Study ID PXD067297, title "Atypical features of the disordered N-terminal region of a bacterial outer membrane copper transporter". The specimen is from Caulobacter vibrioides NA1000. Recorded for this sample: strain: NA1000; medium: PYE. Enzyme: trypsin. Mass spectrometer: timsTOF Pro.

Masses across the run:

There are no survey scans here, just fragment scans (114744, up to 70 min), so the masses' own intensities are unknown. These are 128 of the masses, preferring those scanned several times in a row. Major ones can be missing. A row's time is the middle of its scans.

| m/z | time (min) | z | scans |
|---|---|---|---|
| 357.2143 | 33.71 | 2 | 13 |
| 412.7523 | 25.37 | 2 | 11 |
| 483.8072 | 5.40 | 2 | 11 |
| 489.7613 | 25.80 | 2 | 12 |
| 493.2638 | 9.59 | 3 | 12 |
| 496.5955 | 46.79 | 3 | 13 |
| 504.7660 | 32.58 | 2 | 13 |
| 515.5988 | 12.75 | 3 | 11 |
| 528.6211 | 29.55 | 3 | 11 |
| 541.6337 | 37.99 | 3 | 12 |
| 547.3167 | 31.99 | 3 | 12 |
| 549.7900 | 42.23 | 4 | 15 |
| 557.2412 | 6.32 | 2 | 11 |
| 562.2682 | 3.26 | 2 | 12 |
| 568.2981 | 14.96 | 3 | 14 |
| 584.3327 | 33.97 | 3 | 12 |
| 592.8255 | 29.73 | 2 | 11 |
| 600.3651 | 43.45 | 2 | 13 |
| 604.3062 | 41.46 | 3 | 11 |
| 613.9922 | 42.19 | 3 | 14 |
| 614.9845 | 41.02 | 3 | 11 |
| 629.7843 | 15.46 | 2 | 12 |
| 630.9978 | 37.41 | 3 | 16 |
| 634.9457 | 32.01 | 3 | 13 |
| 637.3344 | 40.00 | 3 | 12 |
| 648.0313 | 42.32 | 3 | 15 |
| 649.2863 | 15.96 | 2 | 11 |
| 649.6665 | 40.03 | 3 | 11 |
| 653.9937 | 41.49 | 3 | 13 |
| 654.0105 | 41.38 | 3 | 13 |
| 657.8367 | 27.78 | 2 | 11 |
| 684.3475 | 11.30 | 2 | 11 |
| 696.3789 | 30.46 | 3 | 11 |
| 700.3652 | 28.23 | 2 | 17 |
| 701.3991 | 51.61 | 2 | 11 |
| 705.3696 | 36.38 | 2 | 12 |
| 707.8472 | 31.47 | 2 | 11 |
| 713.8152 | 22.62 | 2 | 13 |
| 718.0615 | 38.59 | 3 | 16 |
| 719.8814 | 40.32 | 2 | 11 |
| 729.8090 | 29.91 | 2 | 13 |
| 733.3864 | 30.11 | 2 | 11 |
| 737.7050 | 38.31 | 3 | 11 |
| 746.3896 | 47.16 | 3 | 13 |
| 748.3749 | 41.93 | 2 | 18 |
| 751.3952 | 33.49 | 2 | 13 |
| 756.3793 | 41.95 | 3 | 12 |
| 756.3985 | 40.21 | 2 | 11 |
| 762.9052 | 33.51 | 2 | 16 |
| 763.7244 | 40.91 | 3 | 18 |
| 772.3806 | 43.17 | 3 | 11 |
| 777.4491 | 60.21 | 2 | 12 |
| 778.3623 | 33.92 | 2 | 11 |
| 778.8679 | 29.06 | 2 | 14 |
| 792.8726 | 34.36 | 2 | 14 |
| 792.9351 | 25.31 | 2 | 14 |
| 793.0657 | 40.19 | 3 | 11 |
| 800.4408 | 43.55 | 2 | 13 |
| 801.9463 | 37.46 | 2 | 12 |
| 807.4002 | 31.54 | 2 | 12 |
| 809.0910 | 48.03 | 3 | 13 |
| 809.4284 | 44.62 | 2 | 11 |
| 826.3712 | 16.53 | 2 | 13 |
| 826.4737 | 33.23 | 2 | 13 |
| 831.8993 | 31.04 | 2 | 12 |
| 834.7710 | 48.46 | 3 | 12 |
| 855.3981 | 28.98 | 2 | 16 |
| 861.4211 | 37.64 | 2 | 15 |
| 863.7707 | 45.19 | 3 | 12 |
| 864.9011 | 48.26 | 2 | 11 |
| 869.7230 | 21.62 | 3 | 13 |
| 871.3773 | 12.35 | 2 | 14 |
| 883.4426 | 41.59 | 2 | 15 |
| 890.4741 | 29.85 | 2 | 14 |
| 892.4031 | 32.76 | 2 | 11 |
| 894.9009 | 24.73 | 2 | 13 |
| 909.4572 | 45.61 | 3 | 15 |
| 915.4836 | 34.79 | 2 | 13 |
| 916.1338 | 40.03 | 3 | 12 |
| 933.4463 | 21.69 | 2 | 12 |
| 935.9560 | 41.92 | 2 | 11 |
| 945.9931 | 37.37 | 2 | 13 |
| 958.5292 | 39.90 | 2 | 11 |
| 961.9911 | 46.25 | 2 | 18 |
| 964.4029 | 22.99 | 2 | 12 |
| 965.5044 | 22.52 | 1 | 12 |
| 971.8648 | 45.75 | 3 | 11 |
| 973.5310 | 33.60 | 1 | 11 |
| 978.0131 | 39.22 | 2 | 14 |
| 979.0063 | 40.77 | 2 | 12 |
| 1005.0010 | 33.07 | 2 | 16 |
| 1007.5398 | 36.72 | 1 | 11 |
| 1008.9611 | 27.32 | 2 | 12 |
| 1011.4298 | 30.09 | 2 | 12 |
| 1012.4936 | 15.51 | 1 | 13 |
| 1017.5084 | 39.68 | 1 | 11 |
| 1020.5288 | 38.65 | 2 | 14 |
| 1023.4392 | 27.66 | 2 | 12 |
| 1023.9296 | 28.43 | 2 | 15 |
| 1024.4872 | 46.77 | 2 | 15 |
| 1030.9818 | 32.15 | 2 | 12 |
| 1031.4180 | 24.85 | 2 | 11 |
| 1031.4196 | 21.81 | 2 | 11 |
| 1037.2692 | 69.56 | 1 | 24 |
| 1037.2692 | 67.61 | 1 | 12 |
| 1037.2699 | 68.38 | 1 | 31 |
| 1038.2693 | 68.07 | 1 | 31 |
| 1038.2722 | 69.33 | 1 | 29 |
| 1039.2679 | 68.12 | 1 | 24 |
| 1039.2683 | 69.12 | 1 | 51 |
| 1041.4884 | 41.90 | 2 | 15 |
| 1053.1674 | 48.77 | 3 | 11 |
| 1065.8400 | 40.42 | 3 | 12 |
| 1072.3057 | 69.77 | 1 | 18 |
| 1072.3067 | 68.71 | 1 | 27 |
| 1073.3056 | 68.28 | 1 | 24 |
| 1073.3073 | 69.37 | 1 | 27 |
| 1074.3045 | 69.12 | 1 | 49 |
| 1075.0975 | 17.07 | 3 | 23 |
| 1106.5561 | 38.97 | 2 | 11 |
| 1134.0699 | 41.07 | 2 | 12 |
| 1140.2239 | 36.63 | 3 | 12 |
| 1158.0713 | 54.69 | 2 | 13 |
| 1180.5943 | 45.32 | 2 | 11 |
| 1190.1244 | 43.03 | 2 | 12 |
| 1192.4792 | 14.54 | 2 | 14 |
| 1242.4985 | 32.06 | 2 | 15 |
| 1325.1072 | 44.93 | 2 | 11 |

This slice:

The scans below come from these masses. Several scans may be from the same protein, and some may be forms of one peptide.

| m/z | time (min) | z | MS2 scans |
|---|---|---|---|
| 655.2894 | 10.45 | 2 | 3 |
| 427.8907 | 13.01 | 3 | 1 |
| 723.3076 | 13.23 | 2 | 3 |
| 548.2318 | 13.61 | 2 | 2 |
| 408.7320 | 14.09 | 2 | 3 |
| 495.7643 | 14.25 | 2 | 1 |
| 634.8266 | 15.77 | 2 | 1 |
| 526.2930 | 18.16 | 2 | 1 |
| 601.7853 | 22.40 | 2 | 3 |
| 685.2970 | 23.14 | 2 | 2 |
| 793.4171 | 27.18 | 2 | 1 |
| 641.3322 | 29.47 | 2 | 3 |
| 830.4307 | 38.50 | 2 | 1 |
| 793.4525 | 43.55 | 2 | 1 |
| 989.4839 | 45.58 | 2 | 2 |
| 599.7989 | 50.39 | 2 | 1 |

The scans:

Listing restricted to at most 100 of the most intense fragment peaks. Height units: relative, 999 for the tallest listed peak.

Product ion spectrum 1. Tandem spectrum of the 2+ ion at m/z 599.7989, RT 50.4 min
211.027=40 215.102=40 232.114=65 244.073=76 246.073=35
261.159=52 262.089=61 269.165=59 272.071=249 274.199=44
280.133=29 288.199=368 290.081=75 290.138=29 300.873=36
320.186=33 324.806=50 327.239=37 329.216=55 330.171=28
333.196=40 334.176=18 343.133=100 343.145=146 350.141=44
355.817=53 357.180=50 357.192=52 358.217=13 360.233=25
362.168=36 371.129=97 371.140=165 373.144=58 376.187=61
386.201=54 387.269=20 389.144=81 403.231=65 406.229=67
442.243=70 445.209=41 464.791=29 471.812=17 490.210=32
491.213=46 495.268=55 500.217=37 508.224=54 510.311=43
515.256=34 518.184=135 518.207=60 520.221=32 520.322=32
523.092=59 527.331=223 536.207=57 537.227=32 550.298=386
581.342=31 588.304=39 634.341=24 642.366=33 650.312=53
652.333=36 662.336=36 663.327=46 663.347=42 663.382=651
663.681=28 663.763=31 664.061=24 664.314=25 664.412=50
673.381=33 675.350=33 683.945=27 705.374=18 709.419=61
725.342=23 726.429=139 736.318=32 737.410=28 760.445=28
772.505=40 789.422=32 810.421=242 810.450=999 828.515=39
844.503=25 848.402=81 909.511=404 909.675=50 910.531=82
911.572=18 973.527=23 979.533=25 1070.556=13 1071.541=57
Suggested sequence: EC(+57.02)VFIFDLR [very strong]
Protein: Acetylornithine deacetylase (CCNA_03746, A0A0H3CFT4)
Ion assignments:
int(FI): 261.159
a2: 262.089
b2-H2O: 272.071
y2: 288.199
b2: 290.081
b3-H2O: 371.140
int(IFD): 376.187
y3-NH3: 386.201
b3: 389.144
y3: 403.231
a4: 508.224
b4-H2O: 518.207
b4: 536.207
y4: 550.298
y5: 663.382
y6: 810.450
y7: 909.511

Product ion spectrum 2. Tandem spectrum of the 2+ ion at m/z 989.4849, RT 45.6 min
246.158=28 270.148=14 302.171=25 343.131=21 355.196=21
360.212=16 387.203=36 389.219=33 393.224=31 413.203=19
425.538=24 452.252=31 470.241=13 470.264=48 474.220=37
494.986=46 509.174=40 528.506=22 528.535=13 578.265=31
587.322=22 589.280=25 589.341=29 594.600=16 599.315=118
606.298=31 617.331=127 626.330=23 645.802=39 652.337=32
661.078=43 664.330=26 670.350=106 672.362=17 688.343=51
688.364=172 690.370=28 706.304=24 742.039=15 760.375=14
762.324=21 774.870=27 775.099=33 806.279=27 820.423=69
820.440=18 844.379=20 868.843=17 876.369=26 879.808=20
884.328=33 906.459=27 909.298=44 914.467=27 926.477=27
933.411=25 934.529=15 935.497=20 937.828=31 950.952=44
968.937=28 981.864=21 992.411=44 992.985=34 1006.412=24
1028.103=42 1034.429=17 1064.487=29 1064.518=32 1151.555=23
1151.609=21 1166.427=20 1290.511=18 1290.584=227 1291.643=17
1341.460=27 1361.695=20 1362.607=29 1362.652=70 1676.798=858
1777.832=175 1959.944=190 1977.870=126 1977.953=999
Suggested sequence: SLTPAFAPEEDGVAEAFAR [very strong]
Protein: Acetylornithine deacetylase (CCNA_03746, A0A0H3CFT4)
Ion assignments:
y2: 246.158
b3: 302.171
int(PAFA): 387.203
y3: 393.224
b5-H2O: 452.252
b5: 470.264
b6-H2O: 599.315
b6: 617.331
y12++: 645.802
y6: 664.330
b7-H2O: 670.350
b7: 688.364
y8: 820.423
b9: 914.467
y10: 1064.487
y12: 1290.584
y16: 1676.798
y17: 1777.832
precursor: 1977.953

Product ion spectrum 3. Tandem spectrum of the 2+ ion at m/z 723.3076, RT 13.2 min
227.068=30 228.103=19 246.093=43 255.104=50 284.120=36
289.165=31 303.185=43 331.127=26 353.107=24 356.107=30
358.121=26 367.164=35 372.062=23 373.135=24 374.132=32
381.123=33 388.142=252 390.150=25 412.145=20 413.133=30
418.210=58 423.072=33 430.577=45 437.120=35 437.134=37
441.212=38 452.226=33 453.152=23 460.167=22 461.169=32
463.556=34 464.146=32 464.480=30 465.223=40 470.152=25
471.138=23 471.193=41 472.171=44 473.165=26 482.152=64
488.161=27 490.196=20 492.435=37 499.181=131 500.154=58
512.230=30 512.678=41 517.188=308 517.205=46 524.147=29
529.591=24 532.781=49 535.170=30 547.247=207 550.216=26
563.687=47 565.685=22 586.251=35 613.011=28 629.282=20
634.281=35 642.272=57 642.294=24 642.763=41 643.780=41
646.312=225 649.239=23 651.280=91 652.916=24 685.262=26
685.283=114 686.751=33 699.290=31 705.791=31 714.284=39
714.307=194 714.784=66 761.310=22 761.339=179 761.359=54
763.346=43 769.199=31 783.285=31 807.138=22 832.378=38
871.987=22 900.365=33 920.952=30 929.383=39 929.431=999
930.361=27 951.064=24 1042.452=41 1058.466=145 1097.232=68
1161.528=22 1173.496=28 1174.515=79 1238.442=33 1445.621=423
Suggested sequence: GSQDEPADVEENR [very strong]
Protein: Purine nucleoside phosphorylase (CCNA_00523, A0A0H3C4W1)
Ion assignments:
b3-H2O: 255.104
y2: 289.165
int(SQD): 331.127
int(QDE): 373.135
b4: 388.142
y3: 418.210
int(SQDE): 460.167
y8++: 465.223
b5-H2O: 499.181
b5-NH3: 500.154
int(PADVE): 512.230
b5: 517.188
y4: 547.247
y5-NH3: 629.282
y11-H2O++: 642.272
y11-NH3++: 642.763
y5: 646.312
y11++: 651.280
b7: 685.283
precursor-H2O++: 714.307
precursor-NH3++: 714.784
y6: 761.339
b8-NH3: 783.285
y7: 832.378
y8: 929.431
y9: 1058.466
y10: 1173.496

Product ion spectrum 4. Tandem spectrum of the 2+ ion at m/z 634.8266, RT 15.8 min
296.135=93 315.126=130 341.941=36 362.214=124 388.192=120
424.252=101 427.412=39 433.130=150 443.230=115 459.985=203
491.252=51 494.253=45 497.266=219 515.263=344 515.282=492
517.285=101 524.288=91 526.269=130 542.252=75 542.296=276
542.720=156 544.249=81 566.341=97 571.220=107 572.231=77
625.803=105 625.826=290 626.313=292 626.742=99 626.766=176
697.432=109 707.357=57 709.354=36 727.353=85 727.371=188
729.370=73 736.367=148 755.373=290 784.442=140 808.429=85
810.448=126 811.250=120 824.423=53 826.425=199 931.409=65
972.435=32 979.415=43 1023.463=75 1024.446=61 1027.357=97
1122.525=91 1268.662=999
Suggested sequence: EGQKVPDPGDVK [very strong]
Protein: Guanylate cyclase (CCNA_02786, A0A0H3CBG6)
Ion assignments:
b3: 315.126
b4: 443.230
y5-H2O: 497.266
y5: 515.282
b5-H2O: 524.288
b5: 542.296
precursor-H2O++: 625.826
precursor-NH3++: 626.313
y7-H2O: 709.354
y7: 727.371
b7-H2O: 736.367
y8-H2O: 808.429
y8: 826.425
b10: 1023.463
b11: 1122.525

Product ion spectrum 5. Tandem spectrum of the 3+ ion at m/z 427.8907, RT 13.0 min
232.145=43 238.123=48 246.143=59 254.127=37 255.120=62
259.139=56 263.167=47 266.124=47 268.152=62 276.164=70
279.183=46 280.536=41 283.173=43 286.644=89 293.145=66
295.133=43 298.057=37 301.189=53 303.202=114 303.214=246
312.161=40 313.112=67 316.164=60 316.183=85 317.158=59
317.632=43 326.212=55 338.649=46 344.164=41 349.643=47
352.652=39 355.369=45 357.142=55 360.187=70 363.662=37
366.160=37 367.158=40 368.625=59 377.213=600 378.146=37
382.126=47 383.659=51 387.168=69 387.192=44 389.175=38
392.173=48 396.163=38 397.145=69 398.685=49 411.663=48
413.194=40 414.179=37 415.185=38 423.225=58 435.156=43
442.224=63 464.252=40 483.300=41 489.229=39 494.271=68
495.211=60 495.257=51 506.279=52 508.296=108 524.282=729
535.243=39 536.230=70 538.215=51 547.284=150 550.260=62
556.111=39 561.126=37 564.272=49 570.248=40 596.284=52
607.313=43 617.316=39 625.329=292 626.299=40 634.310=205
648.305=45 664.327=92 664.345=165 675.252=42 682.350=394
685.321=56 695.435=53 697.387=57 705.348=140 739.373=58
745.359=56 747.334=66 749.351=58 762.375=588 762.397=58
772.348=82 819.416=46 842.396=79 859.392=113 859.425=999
Suggested sequence: FFKPGASEDKR [very strong]
Protein: Purine nucleoside phosphorylase (CCNA_00523, A0A0H3C4W1)
Ion assignments:
y2: 303.214
b6-NH3++: 316.164
y9++: 494.271
y4: 547.284
y5: 634.310
y6: 705.348
y7: 762.375
y8-NH3: 842.396
y8: 859.425
Looks chimeric with: DGGTFTTR, 2+, precursor 427.70. Ions: y2 276.164, y3 377.213, y4 524.282, y5 625.329, y6 682.350, y7 739.373

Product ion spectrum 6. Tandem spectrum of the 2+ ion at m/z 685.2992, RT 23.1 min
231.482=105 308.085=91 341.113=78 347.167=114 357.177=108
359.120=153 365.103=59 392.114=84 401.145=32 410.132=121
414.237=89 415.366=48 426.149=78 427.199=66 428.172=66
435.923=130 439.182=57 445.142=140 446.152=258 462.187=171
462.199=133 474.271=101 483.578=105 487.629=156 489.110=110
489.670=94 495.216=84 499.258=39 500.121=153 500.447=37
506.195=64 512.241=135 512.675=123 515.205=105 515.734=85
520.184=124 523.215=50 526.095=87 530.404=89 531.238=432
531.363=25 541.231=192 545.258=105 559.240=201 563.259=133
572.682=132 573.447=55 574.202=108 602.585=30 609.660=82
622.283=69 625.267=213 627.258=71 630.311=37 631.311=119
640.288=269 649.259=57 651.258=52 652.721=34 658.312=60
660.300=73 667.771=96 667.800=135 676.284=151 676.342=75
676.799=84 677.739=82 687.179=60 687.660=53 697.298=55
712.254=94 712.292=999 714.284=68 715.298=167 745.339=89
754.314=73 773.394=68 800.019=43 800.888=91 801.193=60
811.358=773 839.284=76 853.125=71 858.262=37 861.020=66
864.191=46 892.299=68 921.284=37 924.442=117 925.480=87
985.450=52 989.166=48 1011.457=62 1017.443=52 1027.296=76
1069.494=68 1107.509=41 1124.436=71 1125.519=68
Suggested sequence: DEGGSIVSYDGDR [very strong]
Protein: Guanylate cyclase (CCNA_02786, A0A0H3CBG6)
Ion assignments:
b4-H2O: 341.113
y3: 347.167
b4: 359.120
b5: 446.152
y4: 462.199
a6: 531.238
b6-H2O: 541.231
b6: 559.240
y11++: 563.259
y5: 625.267
a7: 630.311
b7-H2O: 640.288
b7: 658.312
precursor-H2O++: 676.284
y6: 712.292
b8: 745.339
y7: 811.358
y8: 924.442
y11-H2O: 1107.509
y11: 1125.519

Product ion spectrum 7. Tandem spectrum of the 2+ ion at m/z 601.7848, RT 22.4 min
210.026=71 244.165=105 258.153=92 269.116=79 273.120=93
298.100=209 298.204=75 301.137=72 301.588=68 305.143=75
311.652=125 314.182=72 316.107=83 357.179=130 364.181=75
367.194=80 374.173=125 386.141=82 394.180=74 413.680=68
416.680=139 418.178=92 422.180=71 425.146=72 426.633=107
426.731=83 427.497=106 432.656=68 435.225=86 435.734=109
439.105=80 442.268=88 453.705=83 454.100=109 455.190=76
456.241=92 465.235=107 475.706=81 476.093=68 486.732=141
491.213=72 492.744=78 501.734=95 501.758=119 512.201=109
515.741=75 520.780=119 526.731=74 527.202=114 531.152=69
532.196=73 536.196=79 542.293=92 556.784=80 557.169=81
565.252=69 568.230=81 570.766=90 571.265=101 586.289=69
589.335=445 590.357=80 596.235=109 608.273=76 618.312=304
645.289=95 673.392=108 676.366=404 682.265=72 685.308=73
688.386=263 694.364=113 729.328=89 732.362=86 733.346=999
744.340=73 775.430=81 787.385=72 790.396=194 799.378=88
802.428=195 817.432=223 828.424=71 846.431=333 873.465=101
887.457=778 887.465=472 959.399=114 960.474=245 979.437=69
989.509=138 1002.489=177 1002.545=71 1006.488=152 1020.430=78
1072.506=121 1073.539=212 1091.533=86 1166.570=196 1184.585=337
Suggested sequence: EADPNSPFTPK [very strong]
Protein: Acetylornithine deacetylase (CCNA_03746, A0A0H3CFT4)
Ion assignments:
y2: 244.165
b3-H2O: 298.100
y8-H2O++: 435.225
y9-H2O++: 492.744
y9++: 501.758
b5: 527.202
y5: 589.335
b6-H2O: 596.235
y6: 676.366
y7: 790.396
y8: 887.465
b9: 959.399
y9: 1002.489
y10: 1073.539
Looks chimeric with: LENLDGDVATR, 2+, precursor 601.80. Ions: b3 357.179, y7 733.346, y8 846.431, y9 960.474

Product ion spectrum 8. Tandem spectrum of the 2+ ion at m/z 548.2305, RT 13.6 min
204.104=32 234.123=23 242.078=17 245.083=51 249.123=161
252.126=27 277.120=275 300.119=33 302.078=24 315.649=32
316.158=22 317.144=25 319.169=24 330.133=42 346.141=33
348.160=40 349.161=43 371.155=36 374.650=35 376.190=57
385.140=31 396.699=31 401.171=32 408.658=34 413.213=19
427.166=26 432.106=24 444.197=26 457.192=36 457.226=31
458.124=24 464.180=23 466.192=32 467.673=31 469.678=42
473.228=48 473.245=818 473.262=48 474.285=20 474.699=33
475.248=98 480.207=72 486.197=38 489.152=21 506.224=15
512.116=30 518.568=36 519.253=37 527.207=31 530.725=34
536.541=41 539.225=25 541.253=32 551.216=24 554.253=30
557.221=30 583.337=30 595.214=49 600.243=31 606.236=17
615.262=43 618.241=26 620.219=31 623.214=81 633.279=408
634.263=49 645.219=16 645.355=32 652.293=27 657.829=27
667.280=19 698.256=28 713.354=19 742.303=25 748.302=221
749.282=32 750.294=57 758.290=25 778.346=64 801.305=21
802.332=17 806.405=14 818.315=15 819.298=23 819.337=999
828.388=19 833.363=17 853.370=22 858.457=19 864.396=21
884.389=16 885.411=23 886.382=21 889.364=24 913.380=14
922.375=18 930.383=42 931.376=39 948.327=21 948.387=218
Suggested sequence: FEADC(+57.02)PGSGR [very strong]
Protein: Purine nucleoside phosphorylase (CCNA_00523, A0A0H3C4W1)
Ion assignments:
a2: 249.123
b2: 277.120
y6++: 317.144
y3: 319.169
b3: 348.160
y7++: 374.650
y4: 376.190
y8-H2O++: 401.171
y9-NH3++: 466.192
y5: 473.245
y9++: 474.699
precursor-H2O++: 539.225
y6-H2O: 615.262
b5: 623.214
y6: 633.279
y7: 748.302
y8: 819.337
y9-H2O: 930.383
y9-NH3: 931.376
y9: 948.387

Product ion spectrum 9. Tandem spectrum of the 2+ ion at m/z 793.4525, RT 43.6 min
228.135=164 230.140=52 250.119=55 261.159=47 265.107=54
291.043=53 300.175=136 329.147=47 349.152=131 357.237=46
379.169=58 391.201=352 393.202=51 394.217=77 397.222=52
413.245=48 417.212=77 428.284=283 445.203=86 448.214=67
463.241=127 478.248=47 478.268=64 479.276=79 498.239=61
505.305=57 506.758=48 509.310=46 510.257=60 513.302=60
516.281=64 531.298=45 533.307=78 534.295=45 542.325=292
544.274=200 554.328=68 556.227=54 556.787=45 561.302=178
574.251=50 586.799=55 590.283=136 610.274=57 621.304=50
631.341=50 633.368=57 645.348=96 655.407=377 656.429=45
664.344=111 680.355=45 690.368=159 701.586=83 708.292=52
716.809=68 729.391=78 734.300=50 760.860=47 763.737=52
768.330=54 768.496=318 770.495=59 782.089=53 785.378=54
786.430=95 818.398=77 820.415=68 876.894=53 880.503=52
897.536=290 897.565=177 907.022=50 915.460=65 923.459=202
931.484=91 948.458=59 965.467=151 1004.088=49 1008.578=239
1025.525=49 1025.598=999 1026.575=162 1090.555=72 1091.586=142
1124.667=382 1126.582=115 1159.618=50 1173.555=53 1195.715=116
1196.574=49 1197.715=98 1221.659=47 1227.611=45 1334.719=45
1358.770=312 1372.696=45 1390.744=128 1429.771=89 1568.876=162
Suggested sequence: INYAVQEIINPALK [very strong]
Protein: Guanylate cyclase (CCNA_02786, A0A0H3CBG6)
Ion assignments:
b2: 228.135
int(NYA): 349.152
b3: 391.201
y4: 428.284
b4-NH3: 445.203
y9++: 513.302
a5: 533.307
y5: 542.325
b5-NH3: 544.274
y10-NH3++: 554.328
b5: 561.302
y6: 655.407
y7: 768.496
b7: 818.398
y8-NH3: 880.503
y8: 897.536
b8: 931.484
y9-NH3: 1008.578
y9: 1025.598
b9-H2O: 1026.575
y10: 1124.667
y11: 1195.715
y12: 1358.770

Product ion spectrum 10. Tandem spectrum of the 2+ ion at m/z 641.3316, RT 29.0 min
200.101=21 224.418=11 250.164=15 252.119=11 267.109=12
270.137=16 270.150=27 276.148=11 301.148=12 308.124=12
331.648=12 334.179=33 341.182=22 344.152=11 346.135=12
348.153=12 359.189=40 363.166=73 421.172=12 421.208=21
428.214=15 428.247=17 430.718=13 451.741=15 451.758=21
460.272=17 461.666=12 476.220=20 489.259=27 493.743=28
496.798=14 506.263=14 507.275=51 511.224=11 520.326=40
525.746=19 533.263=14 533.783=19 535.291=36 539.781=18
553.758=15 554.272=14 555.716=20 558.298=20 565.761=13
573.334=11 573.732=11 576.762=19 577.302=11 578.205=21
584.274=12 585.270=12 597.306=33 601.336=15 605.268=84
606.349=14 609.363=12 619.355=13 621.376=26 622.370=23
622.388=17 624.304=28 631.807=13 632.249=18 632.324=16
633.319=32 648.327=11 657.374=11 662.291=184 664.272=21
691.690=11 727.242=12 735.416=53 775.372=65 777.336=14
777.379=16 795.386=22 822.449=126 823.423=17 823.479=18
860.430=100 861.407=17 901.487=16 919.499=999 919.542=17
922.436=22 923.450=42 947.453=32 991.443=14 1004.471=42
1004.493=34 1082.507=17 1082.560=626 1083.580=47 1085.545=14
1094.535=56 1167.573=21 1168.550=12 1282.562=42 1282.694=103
Suggested sequence: AQYPSNTFVVR [very strong]
Protein: Guanylate cyclase (CCNA_02786, A0A0H3CBG6)
Ion assignments:
b2: 200.101
b3-NH3: 346.135
int(YPS): 348.153
b3: 363.166
y8-NH3++: 451.741
y4: 520.326
y9-NH3++: 533.263
y10-NH3++: 597.306
y5: 621.376
precursor-H2O++: 632.324
y6: 735.416
y7: 822.449
y8-H2O: 901.487
y8: 919.499
b9-NH3: 991.443
y9: 1082.560

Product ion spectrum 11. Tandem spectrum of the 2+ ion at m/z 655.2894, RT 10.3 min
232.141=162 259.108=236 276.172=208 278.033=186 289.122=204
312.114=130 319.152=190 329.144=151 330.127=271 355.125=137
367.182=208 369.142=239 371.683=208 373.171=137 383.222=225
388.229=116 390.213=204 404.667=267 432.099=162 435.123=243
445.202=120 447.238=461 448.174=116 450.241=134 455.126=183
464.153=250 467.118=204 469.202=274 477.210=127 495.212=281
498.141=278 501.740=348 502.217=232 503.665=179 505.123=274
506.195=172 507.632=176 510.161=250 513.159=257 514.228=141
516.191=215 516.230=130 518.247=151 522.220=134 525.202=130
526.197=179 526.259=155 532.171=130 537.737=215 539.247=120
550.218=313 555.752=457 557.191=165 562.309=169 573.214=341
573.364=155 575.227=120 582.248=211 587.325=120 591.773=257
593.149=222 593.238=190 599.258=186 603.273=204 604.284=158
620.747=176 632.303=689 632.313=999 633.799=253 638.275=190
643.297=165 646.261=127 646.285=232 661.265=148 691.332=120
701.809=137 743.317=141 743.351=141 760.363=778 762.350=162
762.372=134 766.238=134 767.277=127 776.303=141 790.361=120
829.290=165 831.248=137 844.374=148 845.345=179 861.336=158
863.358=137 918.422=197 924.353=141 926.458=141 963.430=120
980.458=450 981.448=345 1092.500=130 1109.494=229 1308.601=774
Suggested sequence: not identified

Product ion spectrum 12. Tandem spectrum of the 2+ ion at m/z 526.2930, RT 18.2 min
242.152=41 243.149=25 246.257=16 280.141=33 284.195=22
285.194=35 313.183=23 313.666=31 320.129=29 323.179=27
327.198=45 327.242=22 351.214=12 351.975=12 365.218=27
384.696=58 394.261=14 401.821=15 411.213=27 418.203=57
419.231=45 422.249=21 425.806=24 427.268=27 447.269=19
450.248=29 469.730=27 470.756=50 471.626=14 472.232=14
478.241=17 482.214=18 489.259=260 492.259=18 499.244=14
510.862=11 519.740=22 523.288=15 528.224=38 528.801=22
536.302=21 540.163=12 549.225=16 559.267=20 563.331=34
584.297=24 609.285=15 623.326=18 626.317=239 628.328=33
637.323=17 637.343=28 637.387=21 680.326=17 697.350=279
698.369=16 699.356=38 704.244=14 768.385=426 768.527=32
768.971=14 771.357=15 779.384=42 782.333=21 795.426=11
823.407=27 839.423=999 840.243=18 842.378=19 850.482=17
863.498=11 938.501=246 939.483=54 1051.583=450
Suggested sequence: IVAAAHAGWR [very strong]
Protein: Purine nucleoside phosphorylase (CCNA_00523, A0A0H3C4W1)
Ion assignments:
int(AAH): 280.141
b3: 284.195
y5++: 313.666
y7++: 384.696
y4-NH3: 472.232
y4: 489.259
b6: 563.331
y5-NH3: 609.285
y5: 626.317
y6-NH3: 680.326
y6: 697.350
y7: 768.385
y8: 839.423
y9: 938.501
precursor: 1051.583

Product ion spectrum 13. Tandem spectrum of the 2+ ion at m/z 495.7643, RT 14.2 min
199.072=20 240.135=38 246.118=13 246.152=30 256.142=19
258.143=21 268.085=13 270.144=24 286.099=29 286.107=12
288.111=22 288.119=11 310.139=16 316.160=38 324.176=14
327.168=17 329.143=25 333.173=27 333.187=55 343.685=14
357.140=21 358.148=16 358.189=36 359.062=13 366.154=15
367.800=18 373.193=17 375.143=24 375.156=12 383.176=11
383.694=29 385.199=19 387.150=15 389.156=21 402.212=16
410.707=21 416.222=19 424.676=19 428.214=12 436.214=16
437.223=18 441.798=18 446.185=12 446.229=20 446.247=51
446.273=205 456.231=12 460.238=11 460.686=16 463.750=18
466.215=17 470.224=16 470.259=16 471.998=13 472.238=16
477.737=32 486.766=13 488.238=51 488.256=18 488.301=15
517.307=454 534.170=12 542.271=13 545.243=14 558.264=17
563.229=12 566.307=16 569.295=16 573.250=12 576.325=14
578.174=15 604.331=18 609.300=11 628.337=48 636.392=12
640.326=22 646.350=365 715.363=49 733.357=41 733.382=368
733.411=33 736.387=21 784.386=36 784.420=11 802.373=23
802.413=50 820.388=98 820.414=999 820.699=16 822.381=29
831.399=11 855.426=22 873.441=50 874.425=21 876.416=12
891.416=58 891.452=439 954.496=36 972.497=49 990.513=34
Suggested sequence: VASSEALSAR [very strong]
Protein: Acetylornithine deacetylase (CCNA_03746, A0A0H3CFT4)
Ion assignments:
b3-H2O: 240.135
y2: 246.152
b3: 258.143
int(SEA): 288.119
y3-NH3: 316.160
b4-H2O: 327.168
y3: 333.187
y7-H2O++: 358.189
y8++: 410.707
y9-H2O++: 437.223
y9++: 446.229
y4: 446.273
y5: 517.307
y6-H2O: 628.337
b7-H2O: 640.326
y6: 646.350
y7: 733.382
y8: 820.414
y9-H2O: 873.441
y9-NH3: 874.425
y9: 891.452
precursor: 990.513

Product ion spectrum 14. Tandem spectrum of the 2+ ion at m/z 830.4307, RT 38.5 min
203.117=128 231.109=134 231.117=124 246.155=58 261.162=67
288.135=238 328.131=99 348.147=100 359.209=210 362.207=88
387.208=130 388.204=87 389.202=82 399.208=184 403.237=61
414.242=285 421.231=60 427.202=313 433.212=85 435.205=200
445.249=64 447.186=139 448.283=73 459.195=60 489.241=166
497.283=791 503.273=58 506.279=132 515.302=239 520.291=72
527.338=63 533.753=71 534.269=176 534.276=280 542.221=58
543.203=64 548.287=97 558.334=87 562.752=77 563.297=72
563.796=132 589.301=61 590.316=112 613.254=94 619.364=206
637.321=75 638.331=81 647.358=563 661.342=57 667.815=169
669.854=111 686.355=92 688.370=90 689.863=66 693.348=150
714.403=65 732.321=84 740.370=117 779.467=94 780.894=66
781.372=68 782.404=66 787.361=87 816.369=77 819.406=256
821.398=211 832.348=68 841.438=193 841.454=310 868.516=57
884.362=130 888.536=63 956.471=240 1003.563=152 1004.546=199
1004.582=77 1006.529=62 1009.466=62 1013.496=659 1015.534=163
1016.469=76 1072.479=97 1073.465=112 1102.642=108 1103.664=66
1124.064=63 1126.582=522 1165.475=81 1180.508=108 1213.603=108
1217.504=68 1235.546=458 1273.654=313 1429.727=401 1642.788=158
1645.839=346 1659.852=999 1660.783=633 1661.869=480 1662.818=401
Suggested sequence: VMGVFIGDPQTTPAAR [very strong]
Protein: Guanylate cyclase (CCNA_02786, A0A0H3CBG6)
Ion assignments:
b2: 231.117
y2: 246.155
b3: 288.135
a4: 359.209
b4: 387.208
y4: 414.242
y8++: 421.231
int(MGVF): 435.205
y5-H2O: 497.283
a5: 506.279
y5: 515.302
b5: 534.276
y11++: 563.796
a6: 619.364
y12++: 637.321
b6: 647.358
y15++: 780.894
b8: 819.406
y8: 841.454
y9: 956.471
y10: 1013.496
y11: 1126.582
y12: 1273.654
y14: 1429.727
precursor: 1659.852

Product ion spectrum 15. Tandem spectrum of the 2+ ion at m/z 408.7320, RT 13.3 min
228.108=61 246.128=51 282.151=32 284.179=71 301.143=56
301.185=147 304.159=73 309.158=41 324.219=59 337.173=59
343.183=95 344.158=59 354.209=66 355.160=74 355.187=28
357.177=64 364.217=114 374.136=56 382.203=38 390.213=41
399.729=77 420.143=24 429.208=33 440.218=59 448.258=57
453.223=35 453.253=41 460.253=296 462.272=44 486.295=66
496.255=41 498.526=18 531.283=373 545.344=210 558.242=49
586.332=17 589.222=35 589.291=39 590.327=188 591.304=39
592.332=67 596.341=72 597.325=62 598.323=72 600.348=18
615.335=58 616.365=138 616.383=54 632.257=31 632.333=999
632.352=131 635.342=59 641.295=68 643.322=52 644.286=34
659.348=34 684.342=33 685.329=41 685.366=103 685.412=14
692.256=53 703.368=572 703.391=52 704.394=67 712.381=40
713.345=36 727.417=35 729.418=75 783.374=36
Suggested sequence: LATAGVER [very strong]
Protein: Purine nucleoside phosphorylase (CCNA_00523, A0A0H3C4W1)
Ion assignments:
y2: 304.159
y7-H2O++: 343.183
precursor-H2O++: 399.729
y4: 460.253
y5: 531.283
y6: 632.333
y7-H2O: 685.366
y7: 703.368

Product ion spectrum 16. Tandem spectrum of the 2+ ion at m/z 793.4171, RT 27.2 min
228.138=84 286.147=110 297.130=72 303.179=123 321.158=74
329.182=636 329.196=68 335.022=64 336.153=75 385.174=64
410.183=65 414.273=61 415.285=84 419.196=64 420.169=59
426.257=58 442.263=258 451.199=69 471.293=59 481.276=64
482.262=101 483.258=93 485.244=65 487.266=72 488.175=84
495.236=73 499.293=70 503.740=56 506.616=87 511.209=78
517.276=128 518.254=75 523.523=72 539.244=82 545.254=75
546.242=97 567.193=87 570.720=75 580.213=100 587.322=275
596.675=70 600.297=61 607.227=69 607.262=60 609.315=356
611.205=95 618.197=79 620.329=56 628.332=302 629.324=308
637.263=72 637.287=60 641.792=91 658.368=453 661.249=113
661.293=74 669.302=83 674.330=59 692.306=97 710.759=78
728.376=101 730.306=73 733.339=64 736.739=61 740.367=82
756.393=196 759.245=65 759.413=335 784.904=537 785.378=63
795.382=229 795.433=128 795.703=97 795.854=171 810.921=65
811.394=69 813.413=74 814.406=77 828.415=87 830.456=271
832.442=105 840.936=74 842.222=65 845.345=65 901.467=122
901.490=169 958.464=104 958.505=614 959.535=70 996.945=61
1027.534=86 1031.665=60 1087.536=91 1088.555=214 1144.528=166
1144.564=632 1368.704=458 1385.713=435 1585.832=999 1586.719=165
Suggested sequence: TVQIGEGAATAANVAGR [very strong]
Protein: Polysaccharide biosynthesis protein (CCNA_02361, A0A0H3C9M2)
Ion assignments:
y3-NH3: 286.147
y3: 303.179
b3: 329.182
a4: 414.273
b4: 442.263
a5: 471.293
b5-H2O: 481.276
b5-NH3: 482.262
b5: 499.293
y6: 587.322
y14-H2O++: 620.329
b6: 628.332
y14++: 629.324
y7: 658.368
b8: 756.393
y8: 759.413
precursor-NH3++: 784.904
y9-NH3: 813.413
y9: 830.456
y10: 901.490
y11: 958.505
y12: 1087.536
y13: 1144.564
y15-NH3: 1368.704
y15: 1385.713
precursor: 1585.832

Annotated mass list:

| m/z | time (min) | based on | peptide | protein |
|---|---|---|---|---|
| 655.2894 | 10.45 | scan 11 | unlabelled | - |
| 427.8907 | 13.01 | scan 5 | FFKPGASEDKR | Purine nucleoside phosphorylase (A0A0H3C4W1) |
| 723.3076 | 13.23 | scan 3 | GSQDEPADVEENR | Purine nucleoside phosphorylase (A0A0H3C4W1) |
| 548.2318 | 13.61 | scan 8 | FEADC(+57.02)PGSGR | Purine nucleoside phosphorylase (A0A0H3C4W1) |
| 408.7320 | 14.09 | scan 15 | LATAGVER | Purine nucleoside phosphorylase (A0A0H3C4W1) |
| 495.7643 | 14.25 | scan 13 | VASSEALSAR | Acetylornithine deacetylase (A0A0H3CFT4) |
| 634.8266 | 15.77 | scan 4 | EGQKVPDPGDVK | Guanylate cyclase (A0A0H3CBG6) |
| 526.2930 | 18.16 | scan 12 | IVAAAHAGWR | Purine nucleoside phosphorylase (A0A0H3C4W1) |
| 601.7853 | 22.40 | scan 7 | EADPNSPFTPK | Acetylornithine deacetylase (A0A0H3CFT4) |
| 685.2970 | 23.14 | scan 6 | DEGGSIVSYDGDR | Guanylate cyclase (A0A0H3CBG6) |
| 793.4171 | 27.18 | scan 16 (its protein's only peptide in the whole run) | TVQIGEGAATAANVAGR | Polysaccharide biosynthesis protein (A0A0H3C9M2) (rests on one peptide) |
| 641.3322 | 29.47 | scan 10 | AQYPSNTFVVR | Guanylate cyclase (A0A0H3CBG6) |
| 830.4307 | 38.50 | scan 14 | VMGVFIGDPQTTPAAR | Guanylate cyclase (A0A0H3CBG6) |
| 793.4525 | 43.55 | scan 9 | INYAVQEIINPALK | Guanylate cyclase (A0A0H3CBG6) |
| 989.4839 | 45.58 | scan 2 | SLTPAFAPEEDGVAEAFAR | Acetylornithine deacetylase (A0A0H3CFT4) |
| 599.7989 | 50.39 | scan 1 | EC(+57.02)VFIFDLR | Acetylornithine deacetylase (A0A0H3CFT4) |

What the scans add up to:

- Scans 1, 2, 7 and 13: 4 peptides of Acetylornithine deacetylase (CCNA_03746, A0A0H3CFT4). These scans cover residues 2-11, 227-237, 258-266 and 306-324 of its 391 residues.
- Scans 3, 5, 8, 12 and 15: 5 peptides of Purine nucleoside phosphorylase (CCNA_00523, A0A0H3C4W1). These scans cover residues 44-56, 126-135, 182-202 and 214-221 of its 261 residues.
- Scans 4, 6, 9, 10 and 14: 5 peptides of Guanylate cyclase (CCNA_02786, A0A0H3CBG6). These scans cover residues 23-34, 84-112 and 117-141 of its 233 residues.